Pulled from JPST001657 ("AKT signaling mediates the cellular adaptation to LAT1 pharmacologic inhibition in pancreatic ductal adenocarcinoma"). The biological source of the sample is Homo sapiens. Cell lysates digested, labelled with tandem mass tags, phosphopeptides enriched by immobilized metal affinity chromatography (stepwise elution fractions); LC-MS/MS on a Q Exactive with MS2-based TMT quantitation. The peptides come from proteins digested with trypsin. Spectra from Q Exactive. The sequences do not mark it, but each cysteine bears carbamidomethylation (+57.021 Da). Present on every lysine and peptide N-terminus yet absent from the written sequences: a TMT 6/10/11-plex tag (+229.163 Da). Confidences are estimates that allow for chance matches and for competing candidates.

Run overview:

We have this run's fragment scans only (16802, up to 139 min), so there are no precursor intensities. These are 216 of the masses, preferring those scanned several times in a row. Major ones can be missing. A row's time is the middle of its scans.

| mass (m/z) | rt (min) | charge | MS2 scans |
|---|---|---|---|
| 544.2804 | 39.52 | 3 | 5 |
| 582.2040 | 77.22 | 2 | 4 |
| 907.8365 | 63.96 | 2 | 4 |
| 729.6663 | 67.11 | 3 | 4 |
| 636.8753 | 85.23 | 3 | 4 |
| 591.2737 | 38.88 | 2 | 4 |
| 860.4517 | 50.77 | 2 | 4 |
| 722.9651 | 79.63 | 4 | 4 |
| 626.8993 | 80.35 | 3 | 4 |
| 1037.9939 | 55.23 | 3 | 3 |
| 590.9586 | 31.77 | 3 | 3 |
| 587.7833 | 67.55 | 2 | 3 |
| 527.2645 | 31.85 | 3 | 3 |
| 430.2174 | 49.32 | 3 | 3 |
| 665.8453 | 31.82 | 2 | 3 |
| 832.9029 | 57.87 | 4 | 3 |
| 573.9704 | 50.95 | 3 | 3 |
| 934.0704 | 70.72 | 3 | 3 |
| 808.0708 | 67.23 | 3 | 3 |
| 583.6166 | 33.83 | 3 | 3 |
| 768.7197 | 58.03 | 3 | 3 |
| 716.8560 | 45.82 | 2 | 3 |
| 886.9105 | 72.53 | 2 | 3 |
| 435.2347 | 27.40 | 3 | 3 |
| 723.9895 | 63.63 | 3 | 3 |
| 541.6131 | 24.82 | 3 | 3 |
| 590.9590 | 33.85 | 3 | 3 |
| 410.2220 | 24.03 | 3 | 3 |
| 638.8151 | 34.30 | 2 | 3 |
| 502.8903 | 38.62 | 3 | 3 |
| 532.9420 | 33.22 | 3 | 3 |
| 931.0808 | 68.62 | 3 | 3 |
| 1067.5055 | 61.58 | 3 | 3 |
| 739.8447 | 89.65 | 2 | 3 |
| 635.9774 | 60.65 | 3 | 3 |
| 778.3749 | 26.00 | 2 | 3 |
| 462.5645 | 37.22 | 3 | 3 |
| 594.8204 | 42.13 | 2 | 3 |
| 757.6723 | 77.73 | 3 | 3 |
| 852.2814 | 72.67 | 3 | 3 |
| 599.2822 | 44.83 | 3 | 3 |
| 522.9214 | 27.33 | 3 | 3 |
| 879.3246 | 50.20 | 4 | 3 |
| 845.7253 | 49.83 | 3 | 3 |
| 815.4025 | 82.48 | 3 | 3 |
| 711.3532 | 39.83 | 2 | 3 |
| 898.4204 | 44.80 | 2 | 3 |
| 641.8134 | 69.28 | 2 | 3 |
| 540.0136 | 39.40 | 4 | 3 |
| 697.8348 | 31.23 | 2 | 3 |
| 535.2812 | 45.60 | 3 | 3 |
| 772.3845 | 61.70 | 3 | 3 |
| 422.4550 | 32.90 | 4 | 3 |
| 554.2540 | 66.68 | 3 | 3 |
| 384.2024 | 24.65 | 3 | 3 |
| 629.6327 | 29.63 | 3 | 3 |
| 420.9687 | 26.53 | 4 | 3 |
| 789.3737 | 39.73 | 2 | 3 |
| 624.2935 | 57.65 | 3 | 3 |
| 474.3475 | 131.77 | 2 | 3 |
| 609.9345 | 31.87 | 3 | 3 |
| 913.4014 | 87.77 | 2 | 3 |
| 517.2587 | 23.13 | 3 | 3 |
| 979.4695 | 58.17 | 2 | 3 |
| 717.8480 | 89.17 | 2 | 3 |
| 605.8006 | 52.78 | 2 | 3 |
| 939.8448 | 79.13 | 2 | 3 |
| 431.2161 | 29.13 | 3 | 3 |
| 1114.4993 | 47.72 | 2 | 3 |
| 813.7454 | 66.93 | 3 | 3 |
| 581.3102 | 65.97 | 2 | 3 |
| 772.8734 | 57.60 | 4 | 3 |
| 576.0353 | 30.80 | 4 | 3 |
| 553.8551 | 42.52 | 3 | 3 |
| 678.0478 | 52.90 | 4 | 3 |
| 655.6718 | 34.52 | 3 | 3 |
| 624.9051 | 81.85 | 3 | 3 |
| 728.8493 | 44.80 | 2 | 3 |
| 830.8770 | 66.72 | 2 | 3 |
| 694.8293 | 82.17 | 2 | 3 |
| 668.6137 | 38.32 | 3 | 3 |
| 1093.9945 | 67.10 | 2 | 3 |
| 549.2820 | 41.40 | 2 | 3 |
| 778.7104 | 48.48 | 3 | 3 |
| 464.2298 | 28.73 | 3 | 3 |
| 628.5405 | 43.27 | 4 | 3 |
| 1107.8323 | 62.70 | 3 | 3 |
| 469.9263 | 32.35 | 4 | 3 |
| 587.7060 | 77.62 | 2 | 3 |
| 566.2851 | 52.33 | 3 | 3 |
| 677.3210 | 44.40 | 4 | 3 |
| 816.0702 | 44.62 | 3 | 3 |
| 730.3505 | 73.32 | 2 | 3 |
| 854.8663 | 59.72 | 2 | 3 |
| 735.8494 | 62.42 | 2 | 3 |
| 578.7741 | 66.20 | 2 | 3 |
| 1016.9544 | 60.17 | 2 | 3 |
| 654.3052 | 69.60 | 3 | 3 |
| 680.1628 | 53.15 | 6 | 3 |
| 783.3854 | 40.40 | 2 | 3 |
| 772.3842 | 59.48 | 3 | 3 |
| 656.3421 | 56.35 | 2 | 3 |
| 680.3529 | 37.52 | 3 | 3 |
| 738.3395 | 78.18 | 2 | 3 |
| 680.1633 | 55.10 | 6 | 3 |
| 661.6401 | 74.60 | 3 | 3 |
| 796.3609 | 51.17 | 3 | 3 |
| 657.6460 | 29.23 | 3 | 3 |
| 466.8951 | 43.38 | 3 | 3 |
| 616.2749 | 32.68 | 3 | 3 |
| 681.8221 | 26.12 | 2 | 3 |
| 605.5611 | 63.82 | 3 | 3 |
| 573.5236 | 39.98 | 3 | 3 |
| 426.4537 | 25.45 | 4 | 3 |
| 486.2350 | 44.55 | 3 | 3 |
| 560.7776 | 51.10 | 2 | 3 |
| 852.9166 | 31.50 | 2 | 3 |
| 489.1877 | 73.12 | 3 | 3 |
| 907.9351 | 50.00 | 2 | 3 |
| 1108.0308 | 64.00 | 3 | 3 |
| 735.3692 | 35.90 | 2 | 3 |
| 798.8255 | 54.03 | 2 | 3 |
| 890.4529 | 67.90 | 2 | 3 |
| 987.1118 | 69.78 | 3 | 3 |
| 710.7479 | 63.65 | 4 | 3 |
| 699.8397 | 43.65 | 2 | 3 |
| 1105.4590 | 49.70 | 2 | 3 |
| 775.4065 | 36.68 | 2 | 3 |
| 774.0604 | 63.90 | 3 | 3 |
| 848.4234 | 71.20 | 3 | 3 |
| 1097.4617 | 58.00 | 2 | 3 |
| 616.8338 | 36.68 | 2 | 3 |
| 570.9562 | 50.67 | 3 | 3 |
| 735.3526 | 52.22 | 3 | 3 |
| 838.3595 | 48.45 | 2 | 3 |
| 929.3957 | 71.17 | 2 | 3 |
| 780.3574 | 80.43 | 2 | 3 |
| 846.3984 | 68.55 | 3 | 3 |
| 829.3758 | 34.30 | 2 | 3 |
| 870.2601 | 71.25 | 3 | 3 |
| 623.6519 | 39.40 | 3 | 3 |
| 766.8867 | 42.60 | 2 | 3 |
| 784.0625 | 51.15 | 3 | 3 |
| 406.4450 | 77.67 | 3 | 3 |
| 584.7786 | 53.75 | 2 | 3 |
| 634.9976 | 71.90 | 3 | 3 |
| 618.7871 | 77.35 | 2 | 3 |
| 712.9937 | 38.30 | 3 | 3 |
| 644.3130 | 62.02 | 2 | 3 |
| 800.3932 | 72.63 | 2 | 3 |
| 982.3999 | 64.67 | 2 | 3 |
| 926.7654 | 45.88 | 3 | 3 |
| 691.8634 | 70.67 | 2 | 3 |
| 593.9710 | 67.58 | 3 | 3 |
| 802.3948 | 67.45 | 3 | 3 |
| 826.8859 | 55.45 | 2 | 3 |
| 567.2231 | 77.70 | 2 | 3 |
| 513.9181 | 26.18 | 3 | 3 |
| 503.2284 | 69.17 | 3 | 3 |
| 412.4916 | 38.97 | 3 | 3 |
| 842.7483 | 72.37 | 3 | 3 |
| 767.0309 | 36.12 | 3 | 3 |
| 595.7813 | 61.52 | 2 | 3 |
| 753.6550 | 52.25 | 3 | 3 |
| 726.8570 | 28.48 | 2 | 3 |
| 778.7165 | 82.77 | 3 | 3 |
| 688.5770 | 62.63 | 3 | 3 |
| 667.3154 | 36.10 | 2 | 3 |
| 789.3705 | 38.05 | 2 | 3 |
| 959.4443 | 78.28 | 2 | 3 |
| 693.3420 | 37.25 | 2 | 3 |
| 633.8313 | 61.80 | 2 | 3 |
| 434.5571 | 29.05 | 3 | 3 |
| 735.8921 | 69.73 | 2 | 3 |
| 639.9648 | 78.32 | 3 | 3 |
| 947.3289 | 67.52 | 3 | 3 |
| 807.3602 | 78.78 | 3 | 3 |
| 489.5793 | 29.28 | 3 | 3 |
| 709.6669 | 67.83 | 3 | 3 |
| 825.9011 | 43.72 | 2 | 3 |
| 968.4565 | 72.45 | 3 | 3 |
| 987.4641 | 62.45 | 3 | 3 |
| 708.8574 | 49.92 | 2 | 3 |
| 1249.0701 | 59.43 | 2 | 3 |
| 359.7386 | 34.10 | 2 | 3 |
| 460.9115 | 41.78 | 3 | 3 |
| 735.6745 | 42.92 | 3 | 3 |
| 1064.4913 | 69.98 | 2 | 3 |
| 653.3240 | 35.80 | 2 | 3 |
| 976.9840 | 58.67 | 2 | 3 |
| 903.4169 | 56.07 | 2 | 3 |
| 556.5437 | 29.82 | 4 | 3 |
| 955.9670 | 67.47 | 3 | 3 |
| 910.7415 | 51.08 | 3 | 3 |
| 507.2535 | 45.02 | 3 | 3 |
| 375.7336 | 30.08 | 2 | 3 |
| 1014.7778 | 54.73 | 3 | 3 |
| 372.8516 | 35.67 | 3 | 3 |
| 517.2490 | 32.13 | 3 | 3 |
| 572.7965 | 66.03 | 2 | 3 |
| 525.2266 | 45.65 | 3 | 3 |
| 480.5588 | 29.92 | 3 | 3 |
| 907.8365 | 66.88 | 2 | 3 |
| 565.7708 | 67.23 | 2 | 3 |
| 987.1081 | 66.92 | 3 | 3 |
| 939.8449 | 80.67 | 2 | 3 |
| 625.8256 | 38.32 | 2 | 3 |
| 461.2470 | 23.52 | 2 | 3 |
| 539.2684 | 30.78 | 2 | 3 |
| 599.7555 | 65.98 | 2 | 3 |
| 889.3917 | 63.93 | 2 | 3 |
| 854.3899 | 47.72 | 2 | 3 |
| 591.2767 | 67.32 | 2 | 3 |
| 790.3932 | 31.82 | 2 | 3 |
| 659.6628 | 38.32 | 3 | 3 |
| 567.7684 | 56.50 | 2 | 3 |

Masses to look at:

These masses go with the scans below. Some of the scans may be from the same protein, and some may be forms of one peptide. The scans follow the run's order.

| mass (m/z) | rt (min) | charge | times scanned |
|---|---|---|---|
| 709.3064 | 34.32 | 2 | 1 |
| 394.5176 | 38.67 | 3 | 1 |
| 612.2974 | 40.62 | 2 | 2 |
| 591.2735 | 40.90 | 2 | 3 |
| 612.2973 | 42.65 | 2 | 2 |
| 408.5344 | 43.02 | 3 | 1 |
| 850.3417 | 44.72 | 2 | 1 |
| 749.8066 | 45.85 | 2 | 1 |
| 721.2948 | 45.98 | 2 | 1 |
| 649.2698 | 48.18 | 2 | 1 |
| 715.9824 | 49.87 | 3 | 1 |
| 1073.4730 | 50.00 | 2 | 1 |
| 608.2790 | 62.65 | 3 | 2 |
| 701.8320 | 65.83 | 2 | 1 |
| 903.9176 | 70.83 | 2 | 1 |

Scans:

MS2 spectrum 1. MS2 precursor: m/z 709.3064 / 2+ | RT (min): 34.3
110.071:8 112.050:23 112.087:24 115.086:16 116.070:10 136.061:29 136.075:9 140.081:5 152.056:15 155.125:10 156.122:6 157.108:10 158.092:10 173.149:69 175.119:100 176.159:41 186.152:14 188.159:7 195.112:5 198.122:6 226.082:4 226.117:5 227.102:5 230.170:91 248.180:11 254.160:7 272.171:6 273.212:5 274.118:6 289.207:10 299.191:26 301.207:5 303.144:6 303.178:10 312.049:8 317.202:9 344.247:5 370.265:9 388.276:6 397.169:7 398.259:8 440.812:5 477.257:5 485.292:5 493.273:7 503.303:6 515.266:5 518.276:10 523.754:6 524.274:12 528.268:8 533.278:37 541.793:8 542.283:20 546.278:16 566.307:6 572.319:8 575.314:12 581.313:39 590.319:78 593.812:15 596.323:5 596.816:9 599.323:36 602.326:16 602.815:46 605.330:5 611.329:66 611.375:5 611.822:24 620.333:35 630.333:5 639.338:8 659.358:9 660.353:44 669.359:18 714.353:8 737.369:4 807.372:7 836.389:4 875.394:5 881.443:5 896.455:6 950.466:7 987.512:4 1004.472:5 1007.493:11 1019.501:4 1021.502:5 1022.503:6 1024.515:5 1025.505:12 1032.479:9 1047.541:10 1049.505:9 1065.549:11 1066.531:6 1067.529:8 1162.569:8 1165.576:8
Best candidate: S(+79.97)VSSSS(+79.97)YRR (confidence 30%); alternatively SVSS(+79.97)SS(+79.97)YRR (confidence 15%); alternatively S(+79.97)VSSS(+79.97)SYRR (confidence 10%); alternatively SVSSS(+79.97)S(+79.97)YRR (confidence 10%); alternatively something else (confidence 35%)
Too few site-determining ions to place the modification firmly.
From: Vimentin (VIM, P08670), if the peptide is right
Fragment annotation under the best match: y1 175.119 | intact tag 230.170 | immonium R-NH3 112.087 | y1-NH3 158.092 | y1-H2O 157.108 | immonium Y 136.075 | b5-H3PO4 659.358 | b4-H3PO4 572.319 | b2-H3PO4 398.259 | b1 397.169 | y3-NH3 477.257 | b3-H3PO4 485.292 | y6-H3PO4 737.369

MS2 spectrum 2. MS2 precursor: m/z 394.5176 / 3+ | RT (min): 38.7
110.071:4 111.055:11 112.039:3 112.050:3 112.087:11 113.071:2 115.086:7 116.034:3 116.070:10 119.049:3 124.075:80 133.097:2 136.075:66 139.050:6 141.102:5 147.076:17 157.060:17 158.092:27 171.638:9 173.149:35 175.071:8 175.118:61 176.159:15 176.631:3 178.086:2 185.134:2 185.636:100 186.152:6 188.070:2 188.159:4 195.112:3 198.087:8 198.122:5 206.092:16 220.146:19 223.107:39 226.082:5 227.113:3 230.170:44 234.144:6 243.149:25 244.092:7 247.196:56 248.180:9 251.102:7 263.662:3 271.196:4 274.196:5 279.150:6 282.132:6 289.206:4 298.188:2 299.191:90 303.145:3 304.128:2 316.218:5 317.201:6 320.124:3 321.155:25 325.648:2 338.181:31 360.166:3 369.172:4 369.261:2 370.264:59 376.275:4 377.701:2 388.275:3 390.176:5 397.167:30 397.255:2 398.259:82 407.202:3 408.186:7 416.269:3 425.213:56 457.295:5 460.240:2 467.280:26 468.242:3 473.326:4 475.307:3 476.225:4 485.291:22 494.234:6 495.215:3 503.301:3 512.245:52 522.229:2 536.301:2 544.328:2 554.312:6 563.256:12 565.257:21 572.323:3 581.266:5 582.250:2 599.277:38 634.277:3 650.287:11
Best candidate: S(+79.97)VSSSSYR (confidence 95%)
From: Vimentin (VIM, P08670)
Fragment annotation: b2-H3PO4 398.259 | immonium Y 136.075 | y1 175.118 | y3 425.213 | y4 512.245 | intact tag 230.170 | y5 599.277 | y2 338.181 | b1 397.167 | y1-NH3 158.092 | y2-NH3 321.155 | b3-H3PO4 485.291 | b3-H2O 565.257 | immonium R-NH3 112.087 | y3-NH3 408.186 | y4-H2O 494.234 | y5-H2O 581.266 | a1 369.172 | y3-H2O 407.202 | b4-H3PO4 572.323 | a2 468.242 | y4-NH3 495.215 | y5-NH3 582.250

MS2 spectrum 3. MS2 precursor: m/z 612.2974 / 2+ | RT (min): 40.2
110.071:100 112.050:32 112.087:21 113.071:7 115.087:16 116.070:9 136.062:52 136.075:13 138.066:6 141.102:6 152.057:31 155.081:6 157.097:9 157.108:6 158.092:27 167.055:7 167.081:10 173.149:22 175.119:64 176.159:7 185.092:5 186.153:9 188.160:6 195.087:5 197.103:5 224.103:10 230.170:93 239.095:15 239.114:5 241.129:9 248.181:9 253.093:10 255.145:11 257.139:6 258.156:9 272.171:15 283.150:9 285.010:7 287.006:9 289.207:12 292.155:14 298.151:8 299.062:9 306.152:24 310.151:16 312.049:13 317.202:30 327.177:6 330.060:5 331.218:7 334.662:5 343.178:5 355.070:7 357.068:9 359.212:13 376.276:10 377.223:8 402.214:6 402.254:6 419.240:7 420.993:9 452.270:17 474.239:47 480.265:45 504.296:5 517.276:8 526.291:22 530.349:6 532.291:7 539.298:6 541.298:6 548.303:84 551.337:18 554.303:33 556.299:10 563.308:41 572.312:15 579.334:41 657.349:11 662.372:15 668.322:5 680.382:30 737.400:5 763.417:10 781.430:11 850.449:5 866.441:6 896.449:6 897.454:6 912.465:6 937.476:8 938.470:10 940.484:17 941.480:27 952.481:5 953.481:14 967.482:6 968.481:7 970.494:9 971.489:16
Best candidate: SYVTTST(+79.97)R (confidence 80%); alternatively SYVTTS(+79.97)TR (confidence 15%)
Too few site-determining ions to place the modification firmly.
From: Vimentin (VIM, P08670)
Fragment annotation under the best match: intact tag 230.170 | y1 175.119 | b2 480.265 | b3 579.334 | p-H3PO4++ 563.308 | b4 680.382 | b1 317.202 | y1-NH3 158.092 | immonium R-NH3 112.087 | a3 551.337 | a2 452.270 | b4-H2O 662.372 | immonium Y 136.075 | a1 289.207 | b5 781.430 | b5-H2O 763.417 | y2-H3PO4 258.156 | y1-H2O 157.108 | b6-H2O 850.449

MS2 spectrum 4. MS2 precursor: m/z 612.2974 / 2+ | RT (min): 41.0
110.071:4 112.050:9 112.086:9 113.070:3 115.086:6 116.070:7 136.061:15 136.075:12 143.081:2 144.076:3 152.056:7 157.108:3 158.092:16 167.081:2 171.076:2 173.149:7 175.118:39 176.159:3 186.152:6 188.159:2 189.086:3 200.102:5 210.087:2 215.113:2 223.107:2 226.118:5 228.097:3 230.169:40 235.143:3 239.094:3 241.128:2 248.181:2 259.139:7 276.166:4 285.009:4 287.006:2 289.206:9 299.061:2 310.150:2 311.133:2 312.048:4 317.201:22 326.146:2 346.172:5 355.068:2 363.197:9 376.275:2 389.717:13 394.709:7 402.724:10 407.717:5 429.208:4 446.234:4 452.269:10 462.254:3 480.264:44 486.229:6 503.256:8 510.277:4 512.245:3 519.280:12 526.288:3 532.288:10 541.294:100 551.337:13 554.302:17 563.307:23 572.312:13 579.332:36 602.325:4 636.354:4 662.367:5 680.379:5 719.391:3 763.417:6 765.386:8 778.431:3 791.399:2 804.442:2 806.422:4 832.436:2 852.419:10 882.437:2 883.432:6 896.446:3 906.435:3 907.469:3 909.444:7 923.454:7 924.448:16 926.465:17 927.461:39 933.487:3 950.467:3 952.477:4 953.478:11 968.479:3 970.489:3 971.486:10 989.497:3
Best candidate: SYVTT(+79.97)STR (confidence 95%)
From: Vimentin (VIM, P08670)
Fragment annotation: b2 480.264 | intact tag 230.169 | y1 175.118 | b3 579.332 | p-H3PO4++ 563.307 | b1 317.201 | y1-NH3 158.092 | a3 551.337 | immonium Y 136.075 | a2 452.269 | immonium R-NH3 112.086 | a1 289.206 | y3 363.197 | y2-NH3 259.139 | b5-H3PO4 763.417 | b4-H2O 662.367 | b4 680.379 | y3-NH3 346.172 | y2 276.166 | y4-H3PO4 446.234 | b2-H2O 462.254 | y1-H2O 157.108

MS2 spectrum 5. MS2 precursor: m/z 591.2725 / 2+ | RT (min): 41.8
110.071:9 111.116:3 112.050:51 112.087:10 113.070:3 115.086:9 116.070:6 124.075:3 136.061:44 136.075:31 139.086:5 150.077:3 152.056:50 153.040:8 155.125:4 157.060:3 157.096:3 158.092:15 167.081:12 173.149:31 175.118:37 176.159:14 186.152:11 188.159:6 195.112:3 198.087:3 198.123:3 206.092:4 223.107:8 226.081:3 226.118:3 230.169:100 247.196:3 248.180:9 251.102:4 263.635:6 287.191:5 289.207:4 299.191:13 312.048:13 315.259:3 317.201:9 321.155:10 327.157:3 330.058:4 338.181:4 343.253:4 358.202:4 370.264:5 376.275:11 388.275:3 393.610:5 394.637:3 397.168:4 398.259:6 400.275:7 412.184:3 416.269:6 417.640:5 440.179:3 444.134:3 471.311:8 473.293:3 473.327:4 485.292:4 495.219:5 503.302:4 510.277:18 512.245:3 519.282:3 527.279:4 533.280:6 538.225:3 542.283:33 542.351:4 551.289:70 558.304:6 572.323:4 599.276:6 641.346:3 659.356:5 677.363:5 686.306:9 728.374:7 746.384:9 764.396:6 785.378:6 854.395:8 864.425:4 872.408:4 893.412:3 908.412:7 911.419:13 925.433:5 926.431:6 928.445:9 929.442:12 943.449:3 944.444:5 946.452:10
The same neutral mass as scan 2, at another charge, but 3 min later. The peaks in common include scan 2's b1, y1, y2, y4 and y5.
Best candidate: S(+79.97)VSSSSYR (confidence 98%)
From: Vimentin (VIM, P08670)
Fragment annotation: intact tag 230.169 | y1 175.118 | p-H3PO4++ 542.283 | immonium Y 136.075 | y1-NH3 158.092 | immonium R-NH3 112.087 | y2-NH3 321.155 | b6-H3PO4 746.384 | y6 686.306 | b2-H3PO4 398.259 | y7 785.378 | y5 599.276 | b5-H3PO4 659.356 | y4-NH3 495.219 | b4-H3PO4 572.323 | b3-H3PO4 485.292 | b1 397.168 | y2 338.181 | y4 512.245

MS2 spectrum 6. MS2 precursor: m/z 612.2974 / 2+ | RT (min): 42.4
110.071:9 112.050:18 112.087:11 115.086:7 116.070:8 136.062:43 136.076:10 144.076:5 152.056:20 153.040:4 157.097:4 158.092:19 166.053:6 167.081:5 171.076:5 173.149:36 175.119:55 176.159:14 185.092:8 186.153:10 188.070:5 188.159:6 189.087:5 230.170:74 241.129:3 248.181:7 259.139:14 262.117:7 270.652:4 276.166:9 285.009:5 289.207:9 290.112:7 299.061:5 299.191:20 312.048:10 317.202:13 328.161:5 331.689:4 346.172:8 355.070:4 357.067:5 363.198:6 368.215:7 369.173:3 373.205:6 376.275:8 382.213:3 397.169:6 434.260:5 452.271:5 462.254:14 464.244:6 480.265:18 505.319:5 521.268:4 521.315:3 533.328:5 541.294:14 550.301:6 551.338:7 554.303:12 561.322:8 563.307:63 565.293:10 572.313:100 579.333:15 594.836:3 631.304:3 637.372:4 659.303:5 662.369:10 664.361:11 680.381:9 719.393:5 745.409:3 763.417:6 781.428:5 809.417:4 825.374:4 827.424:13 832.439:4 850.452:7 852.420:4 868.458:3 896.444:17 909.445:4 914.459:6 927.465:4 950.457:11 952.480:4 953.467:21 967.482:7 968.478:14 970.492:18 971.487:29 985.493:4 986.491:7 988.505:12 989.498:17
The same precursor as scan 4. A modification may sit on another residue here, which would move the fragments between the two sites. Shared peaks include scan 4's y1, y2 and y3.
Best candidate: S(+79.97)YVTTSTR (confidence 99%)
From: Vimentin (VIM, P08670)
Fragment annotation: intact tag 230.170 | p-H3PO4++ 563.307 | y1 175.119 | y1-NH3 158.092 | b2-H3PO4 462.254 | y2-NH3 259.139 | y7 827.424 | y6 664.361 | immonium R-NH3 112.087 | y5 565.293 | b4-H3PO4 662.369 | immonium Y 136.076 | y2 276.166 | y3-NH3 346.172 | b3-H3PO4 561.322 | b6-H3PO4 850.452 | y4 464.244 | b1 397.169 | b5-H3PO4 763.417 | y3 363.198 | b3 659.303 | y7-H2O 809.417 | a3 631.304 | a1 369.173

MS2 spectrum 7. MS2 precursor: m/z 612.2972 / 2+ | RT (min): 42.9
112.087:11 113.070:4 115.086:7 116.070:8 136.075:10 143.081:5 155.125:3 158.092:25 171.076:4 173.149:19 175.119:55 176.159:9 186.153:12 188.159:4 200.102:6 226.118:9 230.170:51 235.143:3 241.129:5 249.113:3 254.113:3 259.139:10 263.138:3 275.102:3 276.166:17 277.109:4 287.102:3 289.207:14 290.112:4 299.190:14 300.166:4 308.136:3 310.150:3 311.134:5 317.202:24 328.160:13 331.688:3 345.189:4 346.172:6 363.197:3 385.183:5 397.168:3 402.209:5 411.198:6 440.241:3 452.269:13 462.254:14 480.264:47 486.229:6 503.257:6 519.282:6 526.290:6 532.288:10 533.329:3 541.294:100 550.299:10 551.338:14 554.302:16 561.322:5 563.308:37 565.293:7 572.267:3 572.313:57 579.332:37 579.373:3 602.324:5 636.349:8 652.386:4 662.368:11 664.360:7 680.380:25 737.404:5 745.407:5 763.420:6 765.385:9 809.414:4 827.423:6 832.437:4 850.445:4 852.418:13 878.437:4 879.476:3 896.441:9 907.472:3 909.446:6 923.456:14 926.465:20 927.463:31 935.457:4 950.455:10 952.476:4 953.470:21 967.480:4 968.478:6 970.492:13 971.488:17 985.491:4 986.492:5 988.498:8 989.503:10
Same precursor as scan 4, but 2 min later. A modification may sit on another residue here, which would move the fragments between the two sites. The peaks in common include scan 4's y1, y2 and y3.
Best candidate: S(+79.97)YVTTSTR (confidence 90%); alternatively SYVTT(+79.97)STR (confidence 5%)
Too few site-determining ions to place the modification firmly.
From: Vimentin (VIM, P08670)
Fragment annotation under the best match: y1 175.119 | intact tag 230.170 | p-H3PO4++ 563.308 | y1-NH3 158.092 | y2 276.166 | b2-H3PO4 462.254 | immonium R-NH3 112.087 | b4-H3PO4 662.368 | immonium Y 136.075 | y2-NH3 259.139 | y5 565.293 | y6 664.360 | y3-NH3 346.172 | y7 827.423 | b5-H3PO4 763.420 | b3-H3PO4 561.322 | y7-H2O 809.414 | y3-H2O 345.189 | b6-H3PO4 850.445 | b1 397.168 | y3 363.197

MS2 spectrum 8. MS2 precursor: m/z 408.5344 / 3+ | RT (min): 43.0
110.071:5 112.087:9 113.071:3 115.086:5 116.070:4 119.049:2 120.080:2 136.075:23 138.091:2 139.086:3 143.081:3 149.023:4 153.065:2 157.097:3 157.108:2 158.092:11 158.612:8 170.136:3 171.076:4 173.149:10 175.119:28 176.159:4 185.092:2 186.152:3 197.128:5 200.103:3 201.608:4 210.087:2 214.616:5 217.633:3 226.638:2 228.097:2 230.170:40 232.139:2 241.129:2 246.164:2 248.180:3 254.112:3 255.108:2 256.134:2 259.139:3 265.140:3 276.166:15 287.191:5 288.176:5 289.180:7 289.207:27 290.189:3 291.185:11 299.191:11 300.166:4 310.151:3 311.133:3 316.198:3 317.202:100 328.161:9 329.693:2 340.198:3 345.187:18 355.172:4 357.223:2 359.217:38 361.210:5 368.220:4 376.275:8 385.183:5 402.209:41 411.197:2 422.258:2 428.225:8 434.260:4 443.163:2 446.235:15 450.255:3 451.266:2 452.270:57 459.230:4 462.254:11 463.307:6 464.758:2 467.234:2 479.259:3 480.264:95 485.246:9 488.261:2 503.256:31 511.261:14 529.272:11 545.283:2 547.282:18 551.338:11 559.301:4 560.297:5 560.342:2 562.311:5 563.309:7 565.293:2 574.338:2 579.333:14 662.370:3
The same neutral mass as scan 4, at another charge, but 2 min later. A modification may sit on another residue here, which would move the fragments between the two sites. The peaks in common include scan 4's b1, b2, b3, y1 and y2.
Best candidate: SYVTTS(+79.97)TR (confidence 95%)
From: Vimentin (VIM, P08670)
Fragment annotation: b1 317.202 | b2 480.264 | a2 452.270 | intact tag 230.170 | y1 175.119 | a1 289.207 | immonium Y 136.075 | y3-H3PO4 345.187 | y5-H3PO4 547.282 | y2 276.166 | y4-H3PO4 446.235 | b3 579.333 | y1-NH3 158.092 | b2-H2O 462.254 | a3 551.338 | immonium R-NH3 112.087 | y2-NH3 259.139 | b4-H2O 662.370 | y3 443.163 | y1-H2O 157.108

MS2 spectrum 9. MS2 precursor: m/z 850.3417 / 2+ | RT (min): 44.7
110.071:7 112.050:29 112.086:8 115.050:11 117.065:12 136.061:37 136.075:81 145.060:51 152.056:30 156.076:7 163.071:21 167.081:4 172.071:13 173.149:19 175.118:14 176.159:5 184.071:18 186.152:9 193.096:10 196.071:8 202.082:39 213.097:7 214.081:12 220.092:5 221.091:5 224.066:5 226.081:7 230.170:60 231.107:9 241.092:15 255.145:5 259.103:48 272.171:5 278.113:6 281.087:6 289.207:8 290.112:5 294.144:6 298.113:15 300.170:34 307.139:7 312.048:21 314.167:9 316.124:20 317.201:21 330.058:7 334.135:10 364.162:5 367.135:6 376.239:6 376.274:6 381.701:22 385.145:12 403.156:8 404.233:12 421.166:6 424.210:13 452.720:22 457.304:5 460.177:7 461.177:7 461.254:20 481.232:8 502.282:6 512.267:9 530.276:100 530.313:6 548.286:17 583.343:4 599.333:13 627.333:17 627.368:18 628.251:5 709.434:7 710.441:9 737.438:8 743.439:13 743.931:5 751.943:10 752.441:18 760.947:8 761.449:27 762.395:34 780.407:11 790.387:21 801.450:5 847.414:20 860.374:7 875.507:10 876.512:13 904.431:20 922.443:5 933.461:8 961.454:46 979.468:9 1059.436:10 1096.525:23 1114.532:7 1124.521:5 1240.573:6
Best candidate: SSGS(+79.97)PYGGGYGSGGGSG (confidence 99%)
From: Heterogeneous nuclear ribonucleoprotein A3 (HNRNPA3, P51991)
Fragment annotation: b4-H3PO4 530.276 | immonium Y 136.075 | intact tag 230.170 | y2-H2O 145.060 | y4-H2O 259.103 | b9-H3PO4 961.454 | y3-H2O 202.082 | y2 163.071 | b1 317.201 | b6-H3PO4 790.387 | b3 461.254 | b8-H3PO4 904.431 | y5-H2O 316.124 | b7-H3PO4 847.414 | b5-H3PO4 627.333 | internal GGG 172.071 | b2 404.233 | internal GG 115.050 | y5 334.135 | b9 1059.436 | internal YG-CO 193.096 | a1 289.207 | y6-H2O 403.156 | y7-H2O 460.177 | a2 376.239 | y6 421.166 | internal YGG 278.113 | y3 220.092 | internal YG 221.091 | b10-H3PO4 1124.521 | b4 628.251

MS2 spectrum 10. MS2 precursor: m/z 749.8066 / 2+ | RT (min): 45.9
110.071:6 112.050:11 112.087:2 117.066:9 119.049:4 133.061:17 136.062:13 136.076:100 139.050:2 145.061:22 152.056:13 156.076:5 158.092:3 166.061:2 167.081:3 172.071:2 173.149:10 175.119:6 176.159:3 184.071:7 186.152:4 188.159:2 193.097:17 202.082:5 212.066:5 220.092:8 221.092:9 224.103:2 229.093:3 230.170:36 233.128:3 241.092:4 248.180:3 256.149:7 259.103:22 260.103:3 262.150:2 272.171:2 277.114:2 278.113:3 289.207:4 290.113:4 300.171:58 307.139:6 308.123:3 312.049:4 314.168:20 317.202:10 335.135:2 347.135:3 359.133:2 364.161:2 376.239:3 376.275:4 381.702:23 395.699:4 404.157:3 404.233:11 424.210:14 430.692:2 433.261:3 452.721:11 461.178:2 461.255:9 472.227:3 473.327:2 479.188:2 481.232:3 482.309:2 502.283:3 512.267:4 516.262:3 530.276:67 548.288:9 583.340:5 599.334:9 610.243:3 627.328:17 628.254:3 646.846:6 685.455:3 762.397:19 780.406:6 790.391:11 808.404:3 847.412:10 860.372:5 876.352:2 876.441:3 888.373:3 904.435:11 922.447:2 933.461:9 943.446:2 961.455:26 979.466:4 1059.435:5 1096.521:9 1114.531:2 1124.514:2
Relative to scan 9, this peptide measures about 201.07 Da lighter. Shared peaks include that scan's b1, b2, b3, b4 and b9. Shifted by that mass: that scan's y5 to 133.061 (y2 here), y6 to 220.092 (y3 here).
Best candidate: SSGS(+79.97)PYGGGYGSGG (confidence 99%)
From: Heterogeneous nuclear ribonucleoprotein A3 (HNRNPA3, P51991)
Fragment annotation: immonium Y 136.076 | b4-H3PO4 530.276 | intact tag 230.170 | b9-H3PO4 961.455 | y4-H2O 259.103 | internal SG 145.061 | y2 133.061 | internal YG-CO 193.097 | b5-H3PO4 627.328 | b6-H3PO4 790.391 | b2 404.233 | b8-H3PO4 904.435 | b1 317.202 | b7-H3PO4 847.412 | internal YG 221.092 | b3 461.255 | internal SG-CO 117.066 | y3 220.092 | b9 1059.435 | a6 860.372 | y3-H2O 202.082 | internal YGS-H2O 290.113 | a1 289.207 | b4 628.254 | a2 376.239 | internal YGG 278.113 | b6 888.373 | internal YGS 308.123 | b4-H2O 610.243 | a3 433.261 | b10-H3PO4 1124.514 | internal GGG 172.071 | y4 277.114 | y6-H2O 479.188 | internal YGGG 335.135

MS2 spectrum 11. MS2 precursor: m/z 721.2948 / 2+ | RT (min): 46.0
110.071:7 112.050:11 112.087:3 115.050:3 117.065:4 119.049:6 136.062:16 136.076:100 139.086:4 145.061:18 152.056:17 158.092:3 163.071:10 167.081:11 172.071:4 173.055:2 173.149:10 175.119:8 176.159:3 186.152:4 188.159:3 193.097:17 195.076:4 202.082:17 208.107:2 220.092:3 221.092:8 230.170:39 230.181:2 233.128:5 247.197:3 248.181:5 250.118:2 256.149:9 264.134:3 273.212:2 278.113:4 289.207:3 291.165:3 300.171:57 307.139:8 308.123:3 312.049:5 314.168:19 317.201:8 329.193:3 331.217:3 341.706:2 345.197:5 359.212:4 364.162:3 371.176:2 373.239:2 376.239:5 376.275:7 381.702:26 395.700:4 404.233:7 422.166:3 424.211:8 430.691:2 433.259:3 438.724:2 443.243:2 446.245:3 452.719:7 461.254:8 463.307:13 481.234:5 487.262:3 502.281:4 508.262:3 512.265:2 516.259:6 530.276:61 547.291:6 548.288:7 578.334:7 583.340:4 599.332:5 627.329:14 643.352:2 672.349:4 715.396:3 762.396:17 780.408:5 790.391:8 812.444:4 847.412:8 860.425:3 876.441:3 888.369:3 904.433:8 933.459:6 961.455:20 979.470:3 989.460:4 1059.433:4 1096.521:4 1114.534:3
Against scan 10, this peptide measures about 57.02 Da lighter. The peaks in common include scan 10's b1, b2, b3, b6 and b9. Moved by the same mass: that scan's y3 to 163.071 (y2 here), y4 to 220.092 (y3 here).
Best candidate: SSGS(+79.97)PYGGGYGSG (confidence 99%)
From: Heterogeneous nuclear ribonucleoprotein A3 (HNRNPA3, P51991)
Fragment annotation: immonium Y 136.076 | b4-H3PO4 530.276 | intact tag 230.170 | b9-H3PO4 961.455 | y2-H2O 145.061 | y3-H2O 202.082 | b5-H3PO4 627.329 | y2 163.071 | b8-H3PO4 904.433 | b3 461.254 | b6-H3PO4 790.391 | b1 317.201 | b7-H3PO4 847.412 | b2 404.233 | a2 376.239 | internal YGG 278.113 | internal GGG 172.071 | b9 1059.433 | a1 289.207 | internal YGS 308.123 | b6 888.369 | y5-H2O 422.166 | y3 220.092 | a3 433.259 | b3-H2O 443.243

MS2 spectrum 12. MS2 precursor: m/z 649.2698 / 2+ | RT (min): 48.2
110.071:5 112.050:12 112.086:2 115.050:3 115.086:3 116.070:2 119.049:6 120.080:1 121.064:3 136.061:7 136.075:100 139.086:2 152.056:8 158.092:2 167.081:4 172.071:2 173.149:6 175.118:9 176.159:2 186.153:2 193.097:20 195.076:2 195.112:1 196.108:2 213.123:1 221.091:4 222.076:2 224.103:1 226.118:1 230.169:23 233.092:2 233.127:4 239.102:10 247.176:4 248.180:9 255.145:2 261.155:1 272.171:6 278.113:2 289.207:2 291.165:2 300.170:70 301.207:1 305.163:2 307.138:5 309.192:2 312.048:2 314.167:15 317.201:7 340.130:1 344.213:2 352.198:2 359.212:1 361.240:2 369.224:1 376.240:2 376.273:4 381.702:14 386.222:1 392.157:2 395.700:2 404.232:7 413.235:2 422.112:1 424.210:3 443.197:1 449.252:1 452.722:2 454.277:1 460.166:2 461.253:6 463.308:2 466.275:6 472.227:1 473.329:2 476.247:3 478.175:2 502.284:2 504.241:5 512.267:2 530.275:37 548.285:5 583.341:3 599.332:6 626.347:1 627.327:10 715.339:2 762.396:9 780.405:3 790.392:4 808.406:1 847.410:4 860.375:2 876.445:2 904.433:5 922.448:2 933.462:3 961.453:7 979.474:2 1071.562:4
Relative to scan 11, the neutral mass is about 144.05 Da lighter. The peaks in common include that scan's b1, b2 and b3.
Best candidate: SSGS(+79.97)PYGGGYG (confidence 99%)
From: Heterogeneous nuclear ribonucleoprotein A3 (HNRNPA3, P51991)
Fragment annotation: immonium Y 136.075 | b4-H3PO4 530.275 | intact tag 230.169 | y2 239.102 | b5-H3PO4 627.327 | b1 317.201 | b9-H3PO4 961.453 | b2 404.232 | b3 461.253 | b8-H3PO4 904.433 | b6-H3PO4 790.392 | y2-H2O 221.091 | b7-H3PO4 847.410 | a1 289.207 | y3-H2O 278.113 | a2 376.240 | internal GGG 172.071 | b2-H2O 386.222

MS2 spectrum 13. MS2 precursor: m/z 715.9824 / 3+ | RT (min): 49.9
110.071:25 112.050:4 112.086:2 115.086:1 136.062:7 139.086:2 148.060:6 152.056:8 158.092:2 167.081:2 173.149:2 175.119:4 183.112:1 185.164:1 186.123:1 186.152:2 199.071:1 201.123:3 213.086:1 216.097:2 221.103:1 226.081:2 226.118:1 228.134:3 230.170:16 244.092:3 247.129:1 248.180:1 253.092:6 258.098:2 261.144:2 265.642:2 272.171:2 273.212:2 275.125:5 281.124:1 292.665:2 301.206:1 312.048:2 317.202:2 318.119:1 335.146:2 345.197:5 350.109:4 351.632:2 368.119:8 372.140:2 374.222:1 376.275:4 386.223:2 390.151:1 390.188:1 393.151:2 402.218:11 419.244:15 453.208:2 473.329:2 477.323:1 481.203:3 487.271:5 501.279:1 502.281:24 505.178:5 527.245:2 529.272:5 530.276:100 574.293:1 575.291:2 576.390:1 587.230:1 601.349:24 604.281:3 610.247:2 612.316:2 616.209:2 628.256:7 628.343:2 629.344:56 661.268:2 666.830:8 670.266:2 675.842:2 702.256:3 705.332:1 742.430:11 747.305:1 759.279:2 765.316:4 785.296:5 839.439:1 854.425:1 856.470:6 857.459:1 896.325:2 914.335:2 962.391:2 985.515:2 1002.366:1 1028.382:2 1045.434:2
Best candidate: DGQVINETS(+79.97)QHHDDLE (confidence 60%); alternatively DGQVINET(+79.97)SQHHDDLE (confidence 35%)
Too few site-determining ions to place the modification firmly.
From: Vimentin (VIM, P08670)
Fragment annotation under the best match: b3 530.276 | b4 629.344 | immonium H 110.071 | a3 502.281 | a4 601.349 | intact tag 230.170 | b2 402.218 | b5 742.430 | internal HDD 368.119 | y5 628.256 | y1 148.060 | internal HD 253.092 | b6 856.470 | b1 345.197 | internal HH 275.125 | internal HHDD 505.178 | y6 765.316 | internal NE 244.092 | internal HDDL 481.203 | internal QV 228.134 | internal NE-H2O 226.081 | b7 985.515 | y2 261.144 | y5-H2O 610.247 | y8-H3PO4 962.391 | b4-NH3 612.316 | internal NE-CO 216.097 | a1 317.202 | internal HH-CO 247.129 | y6-H2O 747.305 | internal HHD 390.151 | b6-NH3 839.439 | a2 374.222

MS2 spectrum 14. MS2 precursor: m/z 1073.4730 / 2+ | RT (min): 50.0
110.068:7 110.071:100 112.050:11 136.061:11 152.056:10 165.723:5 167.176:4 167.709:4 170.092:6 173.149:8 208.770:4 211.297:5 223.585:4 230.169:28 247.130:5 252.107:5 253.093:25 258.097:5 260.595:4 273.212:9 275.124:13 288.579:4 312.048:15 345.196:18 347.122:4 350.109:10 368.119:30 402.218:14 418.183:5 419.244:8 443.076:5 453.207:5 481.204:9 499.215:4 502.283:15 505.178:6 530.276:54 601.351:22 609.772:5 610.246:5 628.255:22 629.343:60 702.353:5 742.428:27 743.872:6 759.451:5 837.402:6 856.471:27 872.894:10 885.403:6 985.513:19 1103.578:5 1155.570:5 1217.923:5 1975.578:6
Best candidate: DGQVINETS(+79.97)QHHDDLE (confidence 65%); alternatively DGQVINET(+79.97)SQHHDDLE (confidence 30%)
Too few site-determining ions to place the modification firmly.
From: Vimentin (VIM, P08670)
Fragment annotation under the best match: immonium H 110.071 | b4 629.343 | b3 530.276 | internal HDD 368.119 | intact tag 230.169 | b5 742.428 | b6 856.471 | internal HD 253.093 | a4 601.351 | y5 628.255 | b7 985.513 | b1 345.196 | a3 502.283 | b2 402.218 | internal HH 275.124 | internal HDDL 481.204 | internal HHDD 505.178 | y5-H2O 610.246 | internal HH-CO 247.130

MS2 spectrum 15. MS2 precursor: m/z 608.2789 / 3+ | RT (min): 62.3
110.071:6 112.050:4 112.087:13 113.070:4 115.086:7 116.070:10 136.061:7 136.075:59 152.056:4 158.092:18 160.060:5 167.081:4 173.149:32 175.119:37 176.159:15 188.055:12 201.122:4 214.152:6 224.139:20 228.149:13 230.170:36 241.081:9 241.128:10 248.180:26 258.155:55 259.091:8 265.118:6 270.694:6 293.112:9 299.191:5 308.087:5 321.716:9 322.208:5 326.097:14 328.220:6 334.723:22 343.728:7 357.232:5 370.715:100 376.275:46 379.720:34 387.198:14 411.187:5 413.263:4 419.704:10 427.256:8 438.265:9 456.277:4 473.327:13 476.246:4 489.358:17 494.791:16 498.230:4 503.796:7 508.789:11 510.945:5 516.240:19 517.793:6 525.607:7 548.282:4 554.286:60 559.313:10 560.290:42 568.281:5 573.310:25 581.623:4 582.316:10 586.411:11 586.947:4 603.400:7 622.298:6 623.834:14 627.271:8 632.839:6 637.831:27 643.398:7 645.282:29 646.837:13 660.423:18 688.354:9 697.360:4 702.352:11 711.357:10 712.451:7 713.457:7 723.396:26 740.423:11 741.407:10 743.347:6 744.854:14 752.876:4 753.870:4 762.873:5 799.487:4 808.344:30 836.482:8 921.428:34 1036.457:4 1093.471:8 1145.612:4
Best candidate: S(+79.97)RLGDLYEEEM(+15.99)R (confidence 99%)
From: Vimentin (VIM, P08670)
Fragment annotation: b5-H3PO4++ 370.715 | immonium Y 136.075 | y2-CH4SO 258.155 | y1 175.119 | intact tag 230.170 | y7-CH4SO 921.428 | y6-CH4SO 808.344 | y5-CH4SO 645.282 | b9-H3PO4++ 637.831 | b8-H3PO4++ 573.310 | y4-CH4SO 516.240 | y1-NH3 158.092 | y3-CH4SO 387.198 | immonium R-NH3 112.087 | b2-H3PO4++ 228.149 | b7-H3PO4++ 508.789 | b10-H3PO4++ 702.352 | b5-H3PO4 740.423 | b5++ 419.704 | y10-NH3++ 627.271 | b6-H3PO4++ 427.256 | b8++ 622.298 | b5-NH3++ 411.187 | p-CH4SO+++ 586.947 | b6++ 476.246 | b8-H3PO4 1145.612 | y8-CH4SO 1036.457

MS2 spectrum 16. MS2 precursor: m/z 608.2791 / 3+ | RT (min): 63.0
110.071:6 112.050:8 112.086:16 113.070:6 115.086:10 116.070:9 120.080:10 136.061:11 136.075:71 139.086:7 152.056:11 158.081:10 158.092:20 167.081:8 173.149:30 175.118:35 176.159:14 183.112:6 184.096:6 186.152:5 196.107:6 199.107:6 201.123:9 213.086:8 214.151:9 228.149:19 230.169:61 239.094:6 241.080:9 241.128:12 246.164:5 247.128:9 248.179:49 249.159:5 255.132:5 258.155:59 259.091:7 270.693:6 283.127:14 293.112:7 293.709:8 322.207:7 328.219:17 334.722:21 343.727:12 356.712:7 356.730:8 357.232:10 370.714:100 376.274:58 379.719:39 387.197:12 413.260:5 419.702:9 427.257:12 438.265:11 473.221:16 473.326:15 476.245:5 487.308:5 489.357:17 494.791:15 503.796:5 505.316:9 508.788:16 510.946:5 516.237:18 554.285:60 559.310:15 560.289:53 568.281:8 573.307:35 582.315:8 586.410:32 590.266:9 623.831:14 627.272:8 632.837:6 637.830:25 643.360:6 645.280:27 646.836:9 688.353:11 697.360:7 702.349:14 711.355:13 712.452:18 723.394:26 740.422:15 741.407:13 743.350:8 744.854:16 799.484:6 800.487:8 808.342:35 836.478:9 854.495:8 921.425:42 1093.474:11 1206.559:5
The same precursor as scan 15. Recurring here: that scan's b5++, b6++ and y1.
Best candidate: S(+79.97)RLGDLYEEEM(+15.99)R (confidence 90%)
From: Vimentin (VIM, P08670)
Fragment annotation: b5-H3PO4++ 370.714 | immonium Y 136.075 | intact tag 230.169 | y2-CH4SO 258.155 | y7-CH4SO 921.425 | b8-H3PO4++ 573.307 | y1 175.118 | y6-CH4SO 808.342 | y5-CH4SO 645.280 | b9-H3PO4++ 637.830 | y1-NH3 158.092 | b2-H3PO4++ 228.149 | y4-CH4SO 516.237 | b7-H3PO4++ 508.788 | immonium R-NH3 112.086 | b5-H3PO4 740.422 | b10-H3PO4++ 702.349 | y3-CH4SO 387.197 | b6-H3PO4++ 427.257 | y9-CH4SO 1093.474 | b5++ 419.702 | y10-NH3++ 627.272 | y10-CH4SO 1206.559 | b6++ 476.245

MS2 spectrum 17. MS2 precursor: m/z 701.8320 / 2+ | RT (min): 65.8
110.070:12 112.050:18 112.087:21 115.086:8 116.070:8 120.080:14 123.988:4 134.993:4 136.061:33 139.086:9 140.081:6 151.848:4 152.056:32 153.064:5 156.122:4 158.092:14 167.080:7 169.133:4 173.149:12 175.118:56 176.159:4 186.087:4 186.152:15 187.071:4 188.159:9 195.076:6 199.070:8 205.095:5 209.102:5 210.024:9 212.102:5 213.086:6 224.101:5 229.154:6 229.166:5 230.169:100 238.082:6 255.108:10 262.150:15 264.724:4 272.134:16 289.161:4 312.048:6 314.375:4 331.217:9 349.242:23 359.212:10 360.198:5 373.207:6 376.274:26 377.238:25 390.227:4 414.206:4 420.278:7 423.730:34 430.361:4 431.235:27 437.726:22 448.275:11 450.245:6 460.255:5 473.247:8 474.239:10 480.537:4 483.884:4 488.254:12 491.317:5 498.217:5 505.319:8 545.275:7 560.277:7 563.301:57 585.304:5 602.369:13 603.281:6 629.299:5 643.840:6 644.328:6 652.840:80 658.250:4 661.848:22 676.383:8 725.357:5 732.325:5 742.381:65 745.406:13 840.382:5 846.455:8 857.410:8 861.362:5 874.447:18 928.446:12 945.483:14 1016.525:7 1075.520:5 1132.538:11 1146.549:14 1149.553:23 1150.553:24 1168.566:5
Best candidate: FADLS(+79.97)EAANR (confidence 99%)
From: Vimentin (VIM, P08670)
Fragment annotation: intact tag 230.169 | p-H3PO4++ 652.840 | y7-H3PO4 742.381 | b3 563.301 | y1 175.118 | y4 431.235 | b1 377.238 | a1 349.242 | immonium R-NH3 112.087 | b6-H3PO4 874.447 | y2-NH3 272.134 | y1-NH3 158.092 | b7-H3PO4 945.483 | immonium F 120.080 | b5-H3PO4 745.406 | y9-H3PO4 928.446 | b2 448.275 | b4 676.383 | y8-H3PO4 857.410 | a2 420.278 | y5 560.277 | b8-H3PO4 1016.525 | y3 360.198 | y6-H3PO4 629.299 | y4-NH3 414.206 | y2 289.161

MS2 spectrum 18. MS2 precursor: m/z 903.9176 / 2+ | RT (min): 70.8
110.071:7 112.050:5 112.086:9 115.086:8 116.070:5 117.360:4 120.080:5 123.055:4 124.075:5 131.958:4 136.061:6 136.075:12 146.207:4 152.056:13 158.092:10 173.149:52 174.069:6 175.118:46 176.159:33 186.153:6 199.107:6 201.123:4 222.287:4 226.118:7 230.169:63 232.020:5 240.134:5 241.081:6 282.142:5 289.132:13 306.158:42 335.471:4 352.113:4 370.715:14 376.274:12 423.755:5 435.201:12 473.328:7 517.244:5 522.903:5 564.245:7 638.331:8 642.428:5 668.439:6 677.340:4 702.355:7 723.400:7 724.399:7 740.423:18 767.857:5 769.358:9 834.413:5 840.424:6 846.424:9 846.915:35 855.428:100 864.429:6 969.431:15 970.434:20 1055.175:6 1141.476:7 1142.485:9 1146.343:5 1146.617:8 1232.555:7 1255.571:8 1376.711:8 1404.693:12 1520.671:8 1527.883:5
Best candidate: S(+79.97)RLGDLYEEEMR (confidence 99%)
From: Vimentin (VIM, P08670)
Fragment annotation: intact tag 230.169 | y1 175.118 | y2 306.158 | b5-H3PO4 740.423 | y7 969.431 | y2-NH3 289.132 | y3 435.201 | immonium Y 136.075 | y1-NH3 158.092 | immonium R-NH3 112.086 | y9 isotope 1142.485 | y9 1141.476 | y4 564.245 | b10-H3PO4++ 702.355

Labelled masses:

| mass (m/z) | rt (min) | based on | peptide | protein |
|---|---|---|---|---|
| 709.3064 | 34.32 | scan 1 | S(+79.97)VSSSS(+79.97)YRR (only a guess) | VIM, if the peptide is right |
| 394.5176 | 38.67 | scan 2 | S(+79.97)VSSSSYR | VIM |
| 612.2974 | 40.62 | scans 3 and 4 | SYVTT(+79.97)STR | VIM |
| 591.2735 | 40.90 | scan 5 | S(+79.97)VSSSSYR | VIM |
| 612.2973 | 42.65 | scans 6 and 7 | S(+79.97)YVTTSTR | VIM |
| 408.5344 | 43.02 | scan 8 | SYVTTS(+79.97)TR | VIM |
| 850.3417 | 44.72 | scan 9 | SSGS(+79.97)PYGGGYGSGGGSG | HNRNPA3 |
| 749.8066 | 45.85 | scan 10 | SSGS(+79.97)PYGGGYGSGG | HNRNPA3 |
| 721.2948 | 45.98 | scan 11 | SSGS(+79.97)PYGGGYGSG | HNRNPA3 |
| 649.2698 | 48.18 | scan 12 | SSGS(+79.97)PYGGGYG | HNRNPA3 |
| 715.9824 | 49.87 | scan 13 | DGQVINETS(+79.97)QHHDDLE (site uncertain) | VIM |
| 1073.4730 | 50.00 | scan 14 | DGQVINETS(+79.97)QHHDDLE (site uncertain) | VIM |
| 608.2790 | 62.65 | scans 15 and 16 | S(+79.97)RLGDLYEEEM(+15.99)R | VIM |
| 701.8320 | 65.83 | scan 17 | FADLS(+79.97)EAANR | VIM |
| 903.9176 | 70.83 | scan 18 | S(+79.97)RLGDLYEEEMR | VIM |

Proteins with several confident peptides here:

- Scans 2, 3, 4, 5, 6, 7, 8, 13, 14, 15, 16, 17 and 18: 5 peptides of Vimentin (VIM, P08670). These scans cover residues 5-12, 29-36, 144-155, 295-304 and 451-466 of its 466 residues. Scan 1 may belong here too.
- Scans 9, 10, 11 and 12: 4 peptides of Heterogeneous nuclear ribonucleoprotein A3 (HNRNPA3, P51991). These scans cover residues 355-371 of its 378 residues.